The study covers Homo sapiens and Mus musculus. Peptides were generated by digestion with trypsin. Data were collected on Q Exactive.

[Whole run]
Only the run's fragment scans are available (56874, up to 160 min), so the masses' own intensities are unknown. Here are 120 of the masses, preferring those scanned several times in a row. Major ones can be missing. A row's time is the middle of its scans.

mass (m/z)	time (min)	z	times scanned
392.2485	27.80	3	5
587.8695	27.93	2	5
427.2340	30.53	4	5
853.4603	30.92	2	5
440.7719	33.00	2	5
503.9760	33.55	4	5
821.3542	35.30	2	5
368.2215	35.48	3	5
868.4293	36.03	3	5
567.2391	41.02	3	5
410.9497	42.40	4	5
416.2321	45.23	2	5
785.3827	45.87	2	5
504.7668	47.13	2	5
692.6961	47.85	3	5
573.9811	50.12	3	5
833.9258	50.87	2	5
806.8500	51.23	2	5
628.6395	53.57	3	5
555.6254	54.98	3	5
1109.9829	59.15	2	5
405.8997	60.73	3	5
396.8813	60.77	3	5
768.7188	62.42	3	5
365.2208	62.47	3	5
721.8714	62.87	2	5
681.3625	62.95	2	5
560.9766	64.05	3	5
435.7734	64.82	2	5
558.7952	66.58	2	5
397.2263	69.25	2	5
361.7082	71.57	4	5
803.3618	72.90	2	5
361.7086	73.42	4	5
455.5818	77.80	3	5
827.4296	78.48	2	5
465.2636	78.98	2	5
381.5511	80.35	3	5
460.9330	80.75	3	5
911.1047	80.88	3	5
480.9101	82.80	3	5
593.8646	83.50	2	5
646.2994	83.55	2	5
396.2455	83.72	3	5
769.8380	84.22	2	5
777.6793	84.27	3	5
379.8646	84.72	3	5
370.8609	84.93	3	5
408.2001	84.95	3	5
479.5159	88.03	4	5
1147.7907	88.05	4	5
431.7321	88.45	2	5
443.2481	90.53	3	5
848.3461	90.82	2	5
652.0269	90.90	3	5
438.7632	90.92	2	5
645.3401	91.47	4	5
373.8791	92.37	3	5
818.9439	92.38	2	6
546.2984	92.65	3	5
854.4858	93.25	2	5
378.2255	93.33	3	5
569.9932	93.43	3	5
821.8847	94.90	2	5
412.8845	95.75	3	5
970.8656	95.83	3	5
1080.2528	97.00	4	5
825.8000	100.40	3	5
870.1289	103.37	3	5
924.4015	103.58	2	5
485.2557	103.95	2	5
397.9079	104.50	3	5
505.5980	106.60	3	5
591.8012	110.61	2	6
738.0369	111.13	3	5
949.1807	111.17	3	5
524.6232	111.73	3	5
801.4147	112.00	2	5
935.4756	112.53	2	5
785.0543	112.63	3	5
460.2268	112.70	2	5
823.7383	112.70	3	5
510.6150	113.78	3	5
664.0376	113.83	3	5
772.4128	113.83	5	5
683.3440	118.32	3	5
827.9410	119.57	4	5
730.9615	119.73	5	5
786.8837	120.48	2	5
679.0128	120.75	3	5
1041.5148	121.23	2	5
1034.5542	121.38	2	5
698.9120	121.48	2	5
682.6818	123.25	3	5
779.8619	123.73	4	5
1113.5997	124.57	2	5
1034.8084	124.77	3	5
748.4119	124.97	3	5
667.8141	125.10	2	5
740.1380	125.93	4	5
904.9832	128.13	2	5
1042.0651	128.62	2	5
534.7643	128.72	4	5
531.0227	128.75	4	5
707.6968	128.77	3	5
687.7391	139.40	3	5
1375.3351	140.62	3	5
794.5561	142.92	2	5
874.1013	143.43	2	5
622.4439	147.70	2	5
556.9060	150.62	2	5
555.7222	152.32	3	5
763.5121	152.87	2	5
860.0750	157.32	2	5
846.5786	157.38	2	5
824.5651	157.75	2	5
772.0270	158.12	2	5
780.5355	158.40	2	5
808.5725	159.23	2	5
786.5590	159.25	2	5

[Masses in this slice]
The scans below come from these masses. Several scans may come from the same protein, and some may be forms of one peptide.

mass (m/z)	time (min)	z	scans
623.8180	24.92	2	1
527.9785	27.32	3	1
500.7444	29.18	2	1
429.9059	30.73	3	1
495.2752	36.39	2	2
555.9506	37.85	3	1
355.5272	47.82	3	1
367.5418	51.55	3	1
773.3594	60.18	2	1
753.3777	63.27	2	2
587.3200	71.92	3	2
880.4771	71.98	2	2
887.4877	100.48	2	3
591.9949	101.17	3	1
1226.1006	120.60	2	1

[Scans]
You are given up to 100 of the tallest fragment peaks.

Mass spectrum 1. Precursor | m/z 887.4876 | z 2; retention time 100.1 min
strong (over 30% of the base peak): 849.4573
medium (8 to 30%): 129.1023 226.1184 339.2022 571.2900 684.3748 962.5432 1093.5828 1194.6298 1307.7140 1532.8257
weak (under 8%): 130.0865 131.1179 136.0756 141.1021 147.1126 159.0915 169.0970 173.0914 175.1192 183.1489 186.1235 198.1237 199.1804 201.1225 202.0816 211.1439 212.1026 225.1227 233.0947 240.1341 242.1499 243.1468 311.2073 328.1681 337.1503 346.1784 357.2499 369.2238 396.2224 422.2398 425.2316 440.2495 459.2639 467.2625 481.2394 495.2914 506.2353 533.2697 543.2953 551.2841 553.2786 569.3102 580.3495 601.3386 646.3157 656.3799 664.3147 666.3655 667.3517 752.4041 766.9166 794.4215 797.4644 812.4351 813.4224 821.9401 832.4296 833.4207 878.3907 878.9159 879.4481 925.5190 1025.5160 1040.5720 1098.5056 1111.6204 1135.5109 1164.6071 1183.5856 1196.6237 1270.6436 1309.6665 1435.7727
Match: LQPQITMIPPSAQPPR
P(correct): 0.99
Annotated peaks: 175.1192: y_1; 183.1489: internal IP-CO; 198.1237: internal QP-CO; 211.1439: internal IP; 225.1227: b_2-NH3; 226.1184: internal QP; 233.0947: internal TM; 242.1499: b_2; 311.2073: a_3; 328.1681: internal ITM-H2O; 339.2022: b_3; 346.1784: internal ITM; 369.2238: y_3; 425.2316: y_8++; 440.2495: internal PQIT; 459.2639: internal ITMI; 467.2625: b_4; 481.2394: internal PPSAQ; 571.2900: internal PQITM; 580.3495: b_5; 684.3748: internal PQITMI; 752.4041: y_7; 766.9166: y_14++; 794.4215: b_7-H2O; 812.4351: b_7; 821.9401: y_15-H2O++; 832.4296: y_8-NH3; 849.4573: y_8; 925.5190: b_8; 962.5432: y_9; 1093.5828: y_10; 1194.6298: y_11; 1307.7140: y_12; 1435.7727: y_13; 1532.8257: y_14

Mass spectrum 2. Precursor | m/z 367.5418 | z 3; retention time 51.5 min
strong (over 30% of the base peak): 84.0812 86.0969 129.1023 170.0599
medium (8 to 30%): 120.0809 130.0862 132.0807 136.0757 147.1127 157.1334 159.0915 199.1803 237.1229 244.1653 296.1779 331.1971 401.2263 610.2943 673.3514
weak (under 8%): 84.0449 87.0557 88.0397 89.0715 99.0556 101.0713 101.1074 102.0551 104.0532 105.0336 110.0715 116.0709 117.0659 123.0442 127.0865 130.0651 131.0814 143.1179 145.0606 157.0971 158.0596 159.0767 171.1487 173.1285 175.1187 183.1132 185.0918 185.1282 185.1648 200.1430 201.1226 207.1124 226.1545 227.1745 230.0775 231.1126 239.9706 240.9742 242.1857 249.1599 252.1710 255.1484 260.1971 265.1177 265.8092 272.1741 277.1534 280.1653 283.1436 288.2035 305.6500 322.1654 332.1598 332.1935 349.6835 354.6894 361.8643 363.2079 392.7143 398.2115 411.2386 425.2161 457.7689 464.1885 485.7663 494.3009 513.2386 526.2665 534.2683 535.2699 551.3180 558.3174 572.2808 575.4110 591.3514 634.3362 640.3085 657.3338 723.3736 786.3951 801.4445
Match: WIKDNISPK
P(correct): 0.99
Annotated peaks: 84.0812: imm(K-NH3); 86.0969: imm(L/I); 87.0557: imm(N); 88.0397: imm(D); 101.1074: imm(K); 129.1023: y_1-H2O; 130.0862: y_1-NH3; 147.1127: y_1; 157.0971: y_3-H2O++; 159.0915: imm(W); 226.1545: y_2-H2O; 244.1653: y_2; 272.1741: a_2; 331.1971: y_3; 361.8643: precursor-NH3+++; 392.7143: y_7-NH3++; 401.2263: y_7++; 411.2386: b_3-NH3; 457.7689: y_8++; 526.2665: b_4-NH3; 640.3085: b_5-NH3; 657.3338: b_5; 673.3514: y_6; 801.4445: y_7

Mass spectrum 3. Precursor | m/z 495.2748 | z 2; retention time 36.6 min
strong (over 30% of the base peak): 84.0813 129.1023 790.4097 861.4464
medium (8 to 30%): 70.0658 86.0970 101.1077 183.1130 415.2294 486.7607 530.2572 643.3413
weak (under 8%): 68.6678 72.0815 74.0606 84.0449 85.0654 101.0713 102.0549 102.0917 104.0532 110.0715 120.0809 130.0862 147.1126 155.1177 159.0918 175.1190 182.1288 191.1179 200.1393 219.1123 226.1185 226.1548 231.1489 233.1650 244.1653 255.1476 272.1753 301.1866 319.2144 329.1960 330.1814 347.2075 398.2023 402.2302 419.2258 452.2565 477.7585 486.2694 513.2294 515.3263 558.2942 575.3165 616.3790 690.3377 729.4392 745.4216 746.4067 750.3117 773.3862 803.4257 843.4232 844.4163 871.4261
Match: KAFLDNGPK
P(correct): 0.99
Annotated peaks: 70.0658: imm(P); 84.0813: imm(K-NH3); 86.0970: imm(L/I); 101.1077: a_1; 120.0809: imm(F); 129.1023: y_1-H2O; 130.0862: y_1-NH3; 147.1126: y_1; 182.1288: b_2-H2O; 183.1130: b_2-NH3; 191.1179: internal AF-CO; 200.1393: b_2; 219.1123: internal AF; 226.1548: y_2-H2O; 244.1653: y_2; 301.1866: y_3; 319.2144: a_3; 329.1960: b_3-H2O; 330.1814: b_3-NH3; 347.2075: b_3; 398.2023: y_4-NH3; 415.2294: y_4; 486.2694: precursor-H2O++; 486.7607: precursor-NH3++; 513.2294: y_5-NH3; 530.2572: y_5; 558.2942: b_5-NH3; 575.3165: b_5; 643.3413: y_6; 773.3862: y_7-NH3; 790.4097: y_7; 844.4163: y_8-NH3; 861.4464: y_8

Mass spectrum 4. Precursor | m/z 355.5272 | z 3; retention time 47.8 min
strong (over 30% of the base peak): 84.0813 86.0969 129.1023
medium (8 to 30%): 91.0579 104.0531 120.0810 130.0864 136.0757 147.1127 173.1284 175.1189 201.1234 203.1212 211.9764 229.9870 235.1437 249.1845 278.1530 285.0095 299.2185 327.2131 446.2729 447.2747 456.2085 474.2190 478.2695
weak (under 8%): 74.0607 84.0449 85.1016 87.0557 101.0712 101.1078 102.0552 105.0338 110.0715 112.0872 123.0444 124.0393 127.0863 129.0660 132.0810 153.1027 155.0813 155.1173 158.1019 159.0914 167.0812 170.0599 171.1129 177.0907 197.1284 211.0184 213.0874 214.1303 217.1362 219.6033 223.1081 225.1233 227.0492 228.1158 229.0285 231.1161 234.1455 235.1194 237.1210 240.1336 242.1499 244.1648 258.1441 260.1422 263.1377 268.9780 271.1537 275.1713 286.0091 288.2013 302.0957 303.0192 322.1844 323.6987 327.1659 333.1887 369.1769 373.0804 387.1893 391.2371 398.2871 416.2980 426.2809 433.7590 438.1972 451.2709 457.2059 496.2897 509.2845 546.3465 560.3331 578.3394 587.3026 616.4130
Match: KEESISLMK
P(correct): 0.99
Annotated peaks: 74.0607: y_1++; 84.0449: imm(E-H2O); 84.0813: imm(K-NH3); 86.0969: imm(L/I); 101.1078: a_1; 102.0552: imm(E); 104.0531: imm(M); 129.1023: y_1-H2O; 130.0864: y_1-NH3; 147.1127: y_1; 240.1336: b_2-H2O; 258.1441: b_2; 260.1422: y_2-H2O; 278.1530: y_2; 369.1769: b_3-H2O; 387.1893: b_3; 391.2371: y_3; 456.2085: b_4-H2O; 474.2190: b_4; 478.2695: y_4; 587.3026: b_5

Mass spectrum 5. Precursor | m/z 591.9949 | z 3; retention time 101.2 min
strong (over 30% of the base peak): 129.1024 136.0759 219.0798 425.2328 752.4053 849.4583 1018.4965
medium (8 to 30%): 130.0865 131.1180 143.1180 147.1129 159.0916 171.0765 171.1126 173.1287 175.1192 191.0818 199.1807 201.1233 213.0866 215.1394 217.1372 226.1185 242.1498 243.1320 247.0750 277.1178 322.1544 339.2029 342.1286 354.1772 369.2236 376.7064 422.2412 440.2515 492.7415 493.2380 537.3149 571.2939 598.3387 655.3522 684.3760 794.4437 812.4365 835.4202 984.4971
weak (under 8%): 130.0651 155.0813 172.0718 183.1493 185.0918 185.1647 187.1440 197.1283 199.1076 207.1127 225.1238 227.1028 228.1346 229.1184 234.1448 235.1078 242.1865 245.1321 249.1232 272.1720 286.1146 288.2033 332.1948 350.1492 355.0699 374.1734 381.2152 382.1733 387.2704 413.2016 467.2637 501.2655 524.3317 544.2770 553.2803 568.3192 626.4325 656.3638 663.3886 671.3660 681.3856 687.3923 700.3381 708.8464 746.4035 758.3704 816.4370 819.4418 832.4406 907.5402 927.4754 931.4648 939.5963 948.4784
The same neutral mass as scan 1, in a different charge state. The peaks in common include that scan's b_3, b_4, b_7, y_1, y_3, y_7, y_8 and y_8++.
Match: LQPQITMIPPSAQPPR
P(correct): 0.99
Annotated peaks: 175.1192: y_1; 225.1238: b_2-NH3; 242.1498: b_2; 272.1720: y_2; 339.2029: b_3; 354.1772: internal QPQ; 369.2236: y_3; 376.7064: y_7++; 425.2328: y_8++; 440.2515: internal PQIT; 467.2637: b_4; 568.3192: y_5; 571.2939: internal PQITM; 655.3522: y_6; 663.3886: b_6-H2O; 684.3760: internal PQITMI; 752.4053: y_7; 812.4365: b_7; 849.4583: y_8

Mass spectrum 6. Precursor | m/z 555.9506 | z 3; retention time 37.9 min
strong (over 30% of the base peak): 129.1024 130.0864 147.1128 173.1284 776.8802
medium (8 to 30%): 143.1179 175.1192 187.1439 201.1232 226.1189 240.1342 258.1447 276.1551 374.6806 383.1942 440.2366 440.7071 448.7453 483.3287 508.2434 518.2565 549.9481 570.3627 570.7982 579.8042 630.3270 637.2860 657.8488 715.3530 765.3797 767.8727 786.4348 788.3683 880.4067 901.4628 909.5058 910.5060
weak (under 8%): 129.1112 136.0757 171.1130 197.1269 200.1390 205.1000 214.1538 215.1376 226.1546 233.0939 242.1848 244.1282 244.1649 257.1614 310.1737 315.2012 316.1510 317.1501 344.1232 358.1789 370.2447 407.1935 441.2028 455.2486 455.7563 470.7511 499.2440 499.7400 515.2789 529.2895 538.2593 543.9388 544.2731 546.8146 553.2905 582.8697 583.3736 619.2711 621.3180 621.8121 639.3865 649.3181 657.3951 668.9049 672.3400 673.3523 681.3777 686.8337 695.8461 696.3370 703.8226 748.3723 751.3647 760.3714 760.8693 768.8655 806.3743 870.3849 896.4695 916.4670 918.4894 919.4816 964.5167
Match: LGGK[Methyl]LSSEDKETMEK
P(correct): 0.85
Runners-up: another sequence or form, probability 0.15
Annotated peaks: 129.1024: y_1-H2O; 130.0864: y_1-NH3; 143.1179: a_2; 147.1128: y_1; 171.1130: b_2; 173.1284: internal LS-CO; 200.1390: a_3; 201.1232: internal LS; 205.1000: internal TM-CO; 233.0939: internal TM; 244.1282: internal DK; 257.1614: internal GGK[Methyl]; 258.1447: y_2-H2O; 276.1551: y_2; 370.2447: b_4; 374.6806: y_6-NH3++; 383.1942: y_6++; 407.1935: y_3; 440.7071: y_7++; 483.3287: b_5; 508.2434: y_4; 515.2789: b_10++; 518.2565: y_14+++; 549.9481: precursor-H2O+++; 570.3627: b_6; 570.7982: b_11-H2O++; 579.8042: b_11++; 619.2711: y_5-H2O; 621.3180: b_12-H2O++; 621.8121: b_12-NH3++; 630.3270: b_12++; 637.2860: y_5; 639.3865: b_7-H2O; 657.3951: b_7; 695.8461: b_13++; 748.3723: y_13++; 751.3647: b_14-H2O++; 760.3714: b_14++; 760.8693: b_14++ isotope; 765.3797: y_6; 767.8727: y_14-H2O++; 776.8802: y_14++; 786.4348: b_8; 880.4067: y_7; 901.4628: b_9

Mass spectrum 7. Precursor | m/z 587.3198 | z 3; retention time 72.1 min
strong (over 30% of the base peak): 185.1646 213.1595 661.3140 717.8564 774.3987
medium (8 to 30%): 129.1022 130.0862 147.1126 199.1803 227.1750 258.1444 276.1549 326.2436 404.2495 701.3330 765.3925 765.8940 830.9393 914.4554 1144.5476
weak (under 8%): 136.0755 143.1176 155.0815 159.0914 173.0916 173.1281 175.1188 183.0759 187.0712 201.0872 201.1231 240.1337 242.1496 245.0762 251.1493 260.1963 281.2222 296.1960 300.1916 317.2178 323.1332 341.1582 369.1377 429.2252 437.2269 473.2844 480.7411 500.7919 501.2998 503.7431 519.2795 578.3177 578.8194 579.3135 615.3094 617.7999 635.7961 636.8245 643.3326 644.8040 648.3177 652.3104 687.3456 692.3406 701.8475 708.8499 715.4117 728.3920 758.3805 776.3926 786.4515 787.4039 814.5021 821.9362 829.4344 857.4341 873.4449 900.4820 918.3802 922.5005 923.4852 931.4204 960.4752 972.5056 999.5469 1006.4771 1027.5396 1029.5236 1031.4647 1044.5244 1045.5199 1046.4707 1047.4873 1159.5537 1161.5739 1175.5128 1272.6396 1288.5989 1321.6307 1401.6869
Match: VIILSLDRSDEDKEK
P(correct): 0.99
Annotated peaks: 129.1022: y_1-H2O; 130.0862: y_1-NH3; 147.1126: y_1; 173.1281: internal LS-CO; 185.1646: a_2; 199.1803: internal II-CO; 201.1231: internal LS; 213.1595: b_2; 227.1750: internal II; 245.0762: internal DE; 258.1444: y_2-H2O; 276.1549: y_2; 326.2436: b_3; 404.2495: y_3; 503.7431: y_8++; 519.2795: y_4; 617.7999: y_10++; 648.3177: y_5; 652.3104: y_11-H2O++; 661.3140: y_11++; 708.8499: y_12-H2O++; 717.8564: y_12++; 765.3925: y_13-H2O++; 765.8940: y_13-H2O++ isotope; 774.3987: y_13++; 821.9362: y_14-H2O++; 830.9393: y_14++; 1006.4771: y_8; 1321.6307: y_11
Apparently also in the isolation window: RDELTLEGIK, 2+, precursor 587.33. Ions: 260.1963: y_2; 317.2178: y_3; 615.3094: b_5; 728.3920: b_6; 857.4341: b_7; 914.4554: b_8; 1027.5396: b_9

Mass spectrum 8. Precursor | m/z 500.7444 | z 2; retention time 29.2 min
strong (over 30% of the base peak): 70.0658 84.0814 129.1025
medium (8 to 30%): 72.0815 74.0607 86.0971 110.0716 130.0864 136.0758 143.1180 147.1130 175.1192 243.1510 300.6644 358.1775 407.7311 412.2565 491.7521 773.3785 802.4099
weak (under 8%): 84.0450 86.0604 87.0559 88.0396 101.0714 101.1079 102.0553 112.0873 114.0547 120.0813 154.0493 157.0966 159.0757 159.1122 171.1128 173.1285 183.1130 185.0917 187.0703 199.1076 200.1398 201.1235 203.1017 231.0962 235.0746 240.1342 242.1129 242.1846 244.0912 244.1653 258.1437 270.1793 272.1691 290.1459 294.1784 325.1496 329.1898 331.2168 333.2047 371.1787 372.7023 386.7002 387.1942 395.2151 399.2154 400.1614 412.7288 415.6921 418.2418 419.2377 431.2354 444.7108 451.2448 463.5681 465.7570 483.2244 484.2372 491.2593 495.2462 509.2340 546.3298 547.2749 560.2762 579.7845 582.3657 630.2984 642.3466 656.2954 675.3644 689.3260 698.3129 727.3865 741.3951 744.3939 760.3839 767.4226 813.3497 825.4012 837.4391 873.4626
Match: KEESSQHR
P(correct): 0.80
Runners-up: another sequence or form, probability 0.20
Annotated peaks: 84.0450: imm(E-H2O); 84.0814: imm(K-NH3); 101.0714: imm(Q); 101.1079: a_1; 102.0553: imm(E); 110.0716: imm(H); 112.0873: imm(R-NH3); 175.1192: y_1; 240.1342: b_2-H2O; 258.1437: b_2; 387.1942: b_3

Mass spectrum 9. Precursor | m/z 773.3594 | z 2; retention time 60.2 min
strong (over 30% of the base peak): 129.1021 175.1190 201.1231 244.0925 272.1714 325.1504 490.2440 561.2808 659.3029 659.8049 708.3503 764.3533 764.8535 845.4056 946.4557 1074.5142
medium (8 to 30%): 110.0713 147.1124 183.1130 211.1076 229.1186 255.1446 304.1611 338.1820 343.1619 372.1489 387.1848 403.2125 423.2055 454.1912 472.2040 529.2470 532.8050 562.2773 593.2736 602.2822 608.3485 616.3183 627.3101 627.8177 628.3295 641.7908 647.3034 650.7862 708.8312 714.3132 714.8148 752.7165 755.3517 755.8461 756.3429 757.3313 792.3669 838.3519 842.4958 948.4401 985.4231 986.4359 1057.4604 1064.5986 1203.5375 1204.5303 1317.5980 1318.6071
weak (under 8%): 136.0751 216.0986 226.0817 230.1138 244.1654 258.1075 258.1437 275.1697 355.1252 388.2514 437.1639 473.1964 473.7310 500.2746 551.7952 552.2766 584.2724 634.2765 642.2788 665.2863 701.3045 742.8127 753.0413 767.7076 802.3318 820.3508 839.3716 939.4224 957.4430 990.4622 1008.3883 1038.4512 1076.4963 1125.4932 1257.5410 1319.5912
Match: EVNEQTHFASMPR
P(correct): 0.99
Annotated peaks: 110.0713: imm(H); 175.1190: y_1; 201.1231: a_2; 211.1076: b_2-H2O; 216.0986: internal NE-CO; 226.0817: internal NE-H2O; 229.1186: b_2; 230.1138: internal QT; 244.0925: internal NE; 255.1446: y_2-NH3; 258.1075: internal EQ; 272.1714: y_2; 325.1504: b_3-H2O; 343.1619: b_3; 372.1489: internal NEQ; 403.2125: y_3; 423.2055: y_7++; 454.1912: b_4-H2O; 472.2040: b_4; 473.1964: internal NEQT; 473.7310: y_8++; 490.2440: y_4; 529.2470: y_9-NH3++; 561.2808: y_5; 593.2736: y_10-H2O++; 602.2822: y_10++; 650.7862: y_11-NH3++; 659.3029: y_11++; 659.8049: y_11++ isotope; 701.3045: b_6; 708.3503: y_6; 708.8312: y_12++; 764.3533: precursor-H2O++; 764.8535: precursor-H2O++ isotope; 820.3508: b_7-H2O; 845.4056: y_7; 946.4557: y_8; 1074.5142: y_9; 1125.4932: b_10-H2O; 1317.5980: y_11; 1318.6071: y_11 isotope

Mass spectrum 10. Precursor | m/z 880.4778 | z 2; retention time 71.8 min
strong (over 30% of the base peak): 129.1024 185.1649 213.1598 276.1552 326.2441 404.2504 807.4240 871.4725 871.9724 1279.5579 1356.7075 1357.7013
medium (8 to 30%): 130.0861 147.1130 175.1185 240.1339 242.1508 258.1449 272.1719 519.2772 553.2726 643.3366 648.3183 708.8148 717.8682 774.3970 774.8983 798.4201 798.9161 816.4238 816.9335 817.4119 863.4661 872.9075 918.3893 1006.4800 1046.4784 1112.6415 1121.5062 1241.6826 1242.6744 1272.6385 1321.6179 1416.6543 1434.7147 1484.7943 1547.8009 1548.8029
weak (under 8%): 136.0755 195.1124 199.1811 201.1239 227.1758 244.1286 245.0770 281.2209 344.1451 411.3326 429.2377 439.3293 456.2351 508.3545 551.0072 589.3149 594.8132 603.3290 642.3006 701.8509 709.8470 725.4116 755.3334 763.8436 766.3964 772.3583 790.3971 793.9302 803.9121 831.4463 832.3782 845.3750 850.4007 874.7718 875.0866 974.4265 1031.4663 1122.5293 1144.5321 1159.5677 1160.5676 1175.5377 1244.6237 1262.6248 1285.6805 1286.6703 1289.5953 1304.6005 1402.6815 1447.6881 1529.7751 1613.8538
Same neutral mass as scan 7, in a different charge state and at about the same time. Recurring here: scan 7's y_2, y_3, y_4, y_5, y_8, y_11, y_12++ and y_13++.
Match: VIILSLDRSDEDKEK
P(correct): 0.99
Annotated peaks: 129.1024: y_1-H2O; 130.0861: y_1-NH3; 147.1130: y_1; 185.1649: a_2; 199.1811: internal II-CO; 201.1239: internal LS; 213.1598: b_2; 227.1758: internal II; 244.1286: internal DK; 245.0770: internal DE; 258.1449: y_2-H2O; 276.1552: y_2; 326.2441: b_3; 404.2504: y_3; 411.3326: a_4; 429.2377: internal LSLD; 439.3293: b_4; 508.3545: b_5-H2O; 519.2772: y_4; 648.3183: y_5; 717.8682: y_12++; 774.3970: y_13++; 774.8983: y_13++ isotope; 798.4201: b_14-H2O++; 798.9161: b_14-NH3++; 807.4240: b_14++; 832.3782: y_7-H2O; 871.4725: precursor-H2O++; 871.9724: precursor-NH3++; 1006.4800: y_8; 1112.6415: b_10; 1121.5062: y_9; 1241.6826: b_11; 1304.6005: y_11-NH3; 1321.6179: y_11; 1356.7075: b_12; 1357.7013: b_12 isotope; 1434.7147: y_12; 1484.7943: b_13; 1529.7751: y_13-H2O; 1547.8009: y_13; 1548.8029: y_13 isotope; 1613.8538: b_14

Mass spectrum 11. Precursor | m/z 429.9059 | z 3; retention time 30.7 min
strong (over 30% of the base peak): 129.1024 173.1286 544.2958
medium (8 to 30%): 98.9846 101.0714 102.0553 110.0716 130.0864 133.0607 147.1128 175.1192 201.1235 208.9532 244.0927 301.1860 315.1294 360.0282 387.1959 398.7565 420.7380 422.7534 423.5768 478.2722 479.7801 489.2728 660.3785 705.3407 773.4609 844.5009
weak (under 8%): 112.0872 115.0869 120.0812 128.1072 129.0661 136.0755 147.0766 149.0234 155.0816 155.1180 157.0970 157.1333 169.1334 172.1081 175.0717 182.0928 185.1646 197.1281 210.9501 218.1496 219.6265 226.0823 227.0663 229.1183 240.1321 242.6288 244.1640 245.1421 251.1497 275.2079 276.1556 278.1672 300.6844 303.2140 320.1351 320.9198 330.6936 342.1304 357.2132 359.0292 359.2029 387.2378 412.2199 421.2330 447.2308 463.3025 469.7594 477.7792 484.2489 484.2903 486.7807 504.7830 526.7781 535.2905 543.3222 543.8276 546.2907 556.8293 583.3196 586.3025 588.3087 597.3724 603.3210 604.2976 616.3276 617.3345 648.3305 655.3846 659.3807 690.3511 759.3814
Match: SLDQAINDKKR
P(correct): 0.99
Annotated peaks: 101.0714: imm(Q); 112.0872: imm(R-NH3); 173.1286: a_2; 175.1192: y_1; 201.1235: b_2; 303.2140: y_2; 315.1294: internal DQA; 330.6936: y_5++; 387.2378: y_6++; 422.7534: y_7++; 477.7792: y_8-H2O++; 478.2722: y_8-NH3++; 484.2489: b_9-H2O++; 486.7807: y_8++; 535.2905: y_9-H2O++; 544.2958: y_9++; 660.3785: y_5; 773.4609: y_6; 844.5009: y_7

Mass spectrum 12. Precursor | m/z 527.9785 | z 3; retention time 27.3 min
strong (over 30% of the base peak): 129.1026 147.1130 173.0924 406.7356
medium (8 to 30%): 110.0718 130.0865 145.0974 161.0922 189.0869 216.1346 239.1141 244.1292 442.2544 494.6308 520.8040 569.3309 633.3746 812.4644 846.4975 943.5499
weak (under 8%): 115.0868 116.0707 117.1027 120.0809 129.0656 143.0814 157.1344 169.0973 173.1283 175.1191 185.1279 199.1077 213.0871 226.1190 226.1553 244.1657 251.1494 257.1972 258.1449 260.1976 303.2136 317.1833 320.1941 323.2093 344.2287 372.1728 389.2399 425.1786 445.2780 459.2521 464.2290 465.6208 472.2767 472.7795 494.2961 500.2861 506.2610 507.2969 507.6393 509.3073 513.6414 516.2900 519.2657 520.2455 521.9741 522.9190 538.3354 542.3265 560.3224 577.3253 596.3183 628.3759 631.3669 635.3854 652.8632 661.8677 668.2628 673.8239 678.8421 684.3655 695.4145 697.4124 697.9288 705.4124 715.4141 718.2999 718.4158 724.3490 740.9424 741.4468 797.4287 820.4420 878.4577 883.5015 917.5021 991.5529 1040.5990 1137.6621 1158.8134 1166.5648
Match: TSKKPPPSKEELLK
P(correct): 0.99
Annotated peaks: 129.1026: y_1-H2O; 130.0865: y_1-NH3; 147.1130: y_1; 161.0922: a_2; 189.0869: b_2; 260.1976: y_2; 317.1833: b_3; 320.1941: b_6++; 323.2093: internal KPP; 344.2287: internal SKK; 445.2780: b_4; 472.2767: y_8++; 472.7795: y_8++ isotope; 494.2961: y_13+++; 507.2969: internal PPPSK; 520.8040: y_9++; 521.9741: precursor-H2O+++; 542.3265: b_5; 560.3224: y_10-H2O++; 569.3309: y_10++; 596.3183: b_11-H2O++; 631.3669: y_5; 633.3746: y_11++; 652.8632: b_12-H2O++; 661.8677: b_12++; 718.4158: b_13++; 740.9424: y_13++; 741.4468: y_6-H2O; 846.4975: y_7; 943.5499: y_8; 1040.5990: y_9; 1137.6621: y_10
Apparently also in the isolation window: HTADENPDKSTLEK, 3+, precursor 528.92. Ions: 239.1141: b_2; 389.2399: y_3; 425.1786: b_4; 668.2628: b_6; 705.4124: y_6; 820.4420: y_7

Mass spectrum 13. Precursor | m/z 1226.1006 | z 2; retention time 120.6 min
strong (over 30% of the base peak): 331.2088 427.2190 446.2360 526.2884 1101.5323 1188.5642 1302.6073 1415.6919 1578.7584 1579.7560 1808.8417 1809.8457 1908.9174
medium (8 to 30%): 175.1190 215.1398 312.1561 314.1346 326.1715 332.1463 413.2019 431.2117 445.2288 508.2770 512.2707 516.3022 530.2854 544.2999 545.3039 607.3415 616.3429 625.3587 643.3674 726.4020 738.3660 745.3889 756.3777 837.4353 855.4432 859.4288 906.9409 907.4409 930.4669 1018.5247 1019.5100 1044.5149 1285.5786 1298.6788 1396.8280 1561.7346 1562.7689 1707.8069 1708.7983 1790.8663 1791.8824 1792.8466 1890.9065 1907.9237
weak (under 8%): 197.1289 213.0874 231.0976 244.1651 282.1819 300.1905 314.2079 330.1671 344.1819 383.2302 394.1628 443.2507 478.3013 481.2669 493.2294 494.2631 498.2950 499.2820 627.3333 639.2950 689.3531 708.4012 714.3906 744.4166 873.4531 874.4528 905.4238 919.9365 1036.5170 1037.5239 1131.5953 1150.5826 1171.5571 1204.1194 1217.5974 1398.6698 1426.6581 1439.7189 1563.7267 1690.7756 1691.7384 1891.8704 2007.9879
Match: LTETVVTEYLNSGNANEAVN[Deamidated]GVR
P(correct): 0.99
Annotated peaks: 175.1190: y_1; 197.1289: b_2-H2O; 213.0874: internal TE-H2O; 215.1398: b_2; 231.0976: internal TE; 282.1819: internal TVV-H2O; 300.1905: internal TVV; 312.1561: internal ETV-H2O; 314.1346: internal TET-H2O; 326.1715: b_3-H2O; 330.1671: internal ETV; 331.2088: y_3; 332.1463: internal TET; 344.1819: b_3; 394.1628: internal TEY; 427.2190: b_4-H2O; 431.2117: internal TETV; 445.2288: b_4; 446.2360: y_4; 493.2294: internal VTEY; 516.3022: a_5; 526.2884: b_5-H2O; 544.2999: b_5; 545.3039: y_5; 616.3429: y_6; 625.3587: b_6-H2O; 643.3674: b_6; 726.4020: b_7-H2O; 744.4166: b_7; 745.3889: y_7; 855.4432: b_8-H2O; 859.4288: y_8; 873.4531: b_8; 874.4528: b_8 isotope; 930.4669: y_9; 1018.5247: b_9-H2O; 1036.5170: b_9; 1037.5239: b_9 isotope; 1044.5149: y_10; 1101.5323: y_11; 1131.5953: b_10-H2O; 1188.5642: y_12; 1217.5974: precursor-NH3++; 1285.5786: y_13-NH3; 1302.6073: y_13; 1398.6698: y_14-NH3; 1415.6919: y_14; 1561.7346: y_15-NH3; 1578.7584: y_15; 1579.7560: y_15 isotope; 1690.7756: y_16-NH3; 1707.8069: y_16; 1708.7983: y_16 isotope; 1808.8417: y_17; 1809.8457: y_17 isotope; 1890.9065: y_18-NH3; 1907.9237: y_18; 1908.9174: y_18 isotope

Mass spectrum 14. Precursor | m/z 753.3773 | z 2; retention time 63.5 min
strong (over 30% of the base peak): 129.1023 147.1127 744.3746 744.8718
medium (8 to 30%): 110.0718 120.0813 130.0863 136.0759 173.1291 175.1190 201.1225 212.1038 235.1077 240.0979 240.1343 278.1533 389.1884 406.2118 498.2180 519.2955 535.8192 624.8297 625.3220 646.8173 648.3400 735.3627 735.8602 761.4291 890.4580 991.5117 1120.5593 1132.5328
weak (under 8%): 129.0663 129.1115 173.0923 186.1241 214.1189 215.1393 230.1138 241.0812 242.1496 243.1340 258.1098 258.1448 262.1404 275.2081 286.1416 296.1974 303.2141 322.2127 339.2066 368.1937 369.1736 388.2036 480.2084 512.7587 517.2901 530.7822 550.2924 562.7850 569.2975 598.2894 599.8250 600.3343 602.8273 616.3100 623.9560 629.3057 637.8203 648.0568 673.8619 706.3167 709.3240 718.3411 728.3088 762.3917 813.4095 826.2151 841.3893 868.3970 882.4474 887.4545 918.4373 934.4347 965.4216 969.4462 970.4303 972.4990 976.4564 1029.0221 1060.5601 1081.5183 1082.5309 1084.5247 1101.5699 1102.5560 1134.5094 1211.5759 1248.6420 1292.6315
Match: QEKETELELQMK
P(correct): 0.99
Annotated peaks: 129.1023: y_1-H2O; 130.0863: y_1-NH3; 147.1127: y_1; 215.1393: internal EL-CO; 230.1138: a_2; 240.0979: b_2-H2O; 240.1343: internal EK-H2O; 241.0812: b_2-NH3; 242.1496: internal LQ; 243.1340: internal EL; 258.1098: b_2; 258.1448: internal EK; 278.1533: y_2; 368.1937: b_3-H2O; 369.1736: b_3-NH3; 388.2036: y_3-H2O; 389.1884: y_3-NH3; 406.2118: y_3; 498.2180: b_4-NH3; 519.2955: y_4; 598.2894: b_5-H2O; 616.3100: y_10-NH3++; 624.8297: y_10++; 648.3400: y_5; 728.3088: b_6-NH3; 744.3746: precursor-H2O++; 744.8718: precursor-NH3++; 761.4291: y_6; 841.3893: b_7-NH3; 890.4580: y_7; 969.4462: b_8-H2O; 970.4303: b_8-NH3; 991.5117: y_8; 1082.5309: b_9-H2O; 1102.5560: y_9-H2O; 1120.5593: y_9; 1211.5759: b_10-NH3; 1248.6420: y_10

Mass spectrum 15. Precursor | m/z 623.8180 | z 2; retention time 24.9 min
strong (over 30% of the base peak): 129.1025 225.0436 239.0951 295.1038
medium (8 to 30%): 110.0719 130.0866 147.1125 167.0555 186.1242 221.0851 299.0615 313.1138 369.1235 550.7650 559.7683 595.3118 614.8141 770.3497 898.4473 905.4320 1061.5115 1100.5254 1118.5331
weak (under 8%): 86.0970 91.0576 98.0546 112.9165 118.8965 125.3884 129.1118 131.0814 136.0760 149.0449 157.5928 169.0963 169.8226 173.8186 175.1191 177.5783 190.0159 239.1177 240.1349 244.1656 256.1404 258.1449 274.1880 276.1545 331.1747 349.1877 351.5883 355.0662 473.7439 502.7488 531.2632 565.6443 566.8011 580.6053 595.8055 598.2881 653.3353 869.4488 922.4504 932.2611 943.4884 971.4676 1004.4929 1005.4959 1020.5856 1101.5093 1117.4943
Match: GKYKEETIEK + a sodium ion in place of a proton (+21.982 Da) (site open)
P(correct): 0.90
Annotated peaks: 86.0970: imm(L/I); 129.1025: y_1-H2O; 130.0866: y_1-NH3; 136.0760: imm(Y); 147.1125: y_1; 169.0963: b_2-NH3; 186.1242: b_2; 258.1449: y_2-H2O; 276.1545: y_2; 331.1747: b_3-H2O; 349.1877: b_3; 531.2632: y_8++; 550.7650: b_9++; 595.3118: y_9++; 614.8141: precursor-H2O++; 770.3497: y_6; 898.4473: y_7; 943.4884: a_8; 971.4676: b_8; 1061.5115: y_8; 1100.5254: b_9

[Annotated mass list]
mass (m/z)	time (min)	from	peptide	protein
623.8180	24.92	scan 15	GKYKEETIEK with a sodium ion in place of a proton (+21.982 Da); the site is not settled	RPL26
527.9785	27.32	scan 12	TSKKPPPSKEELLK	EIF4G2
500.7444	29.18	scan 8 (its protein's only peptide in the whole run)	KEESSQHR (uncertain)	Osbpl8, if the peptide is right (rests on one peptide)
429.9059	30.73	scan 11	SLDQAINDKKR	SMC3
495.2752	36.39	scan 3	KAFLDNGPK	EIF4G2
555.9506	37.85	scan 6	LGGK[Methyl]LSSEDKETMEK	HSPA5
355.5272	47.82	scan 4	KEESISLMK	SMC3
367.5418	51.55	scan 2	WIKDNISPK	EIF4G2
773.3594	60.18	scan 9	EVNEQTHFASMPR	NKRF
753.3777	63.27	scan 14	QEKETELELQMK	WDR75
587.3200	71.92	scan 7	VIILSLDRSDEDKEK	EIF4G2
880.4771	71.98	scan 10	VIILSLDRSDEDKEK	EIF4G2
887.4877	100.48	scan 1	LQPQITMIPPSAQPPR	EIF4G2
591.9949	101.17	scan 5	LQPQITMIPPSAQPPR	EIF4G2
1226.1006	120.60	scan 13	LTETVVTEYLNSGNANEAVN[Deamidated]GVR	EIF4G2

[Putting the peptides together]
- Scans 1, 2, 3, 5, 7, 10, 12 and 13: 6 peptides of Eukaryotic translation initiation factor 4 gamma 2 (EIF4G2, P78344). These scans cover residues 313-321, 490-505, 533-569, 585-599 and 753-761 of its 907 residues.
- Scans 4 and 11: 2 peptides of Structural maintenance of chromosomes protein 3 (SMC3, Q9UQE7). These scans cover residues 172-180 and 401-411 of its 1217 residues.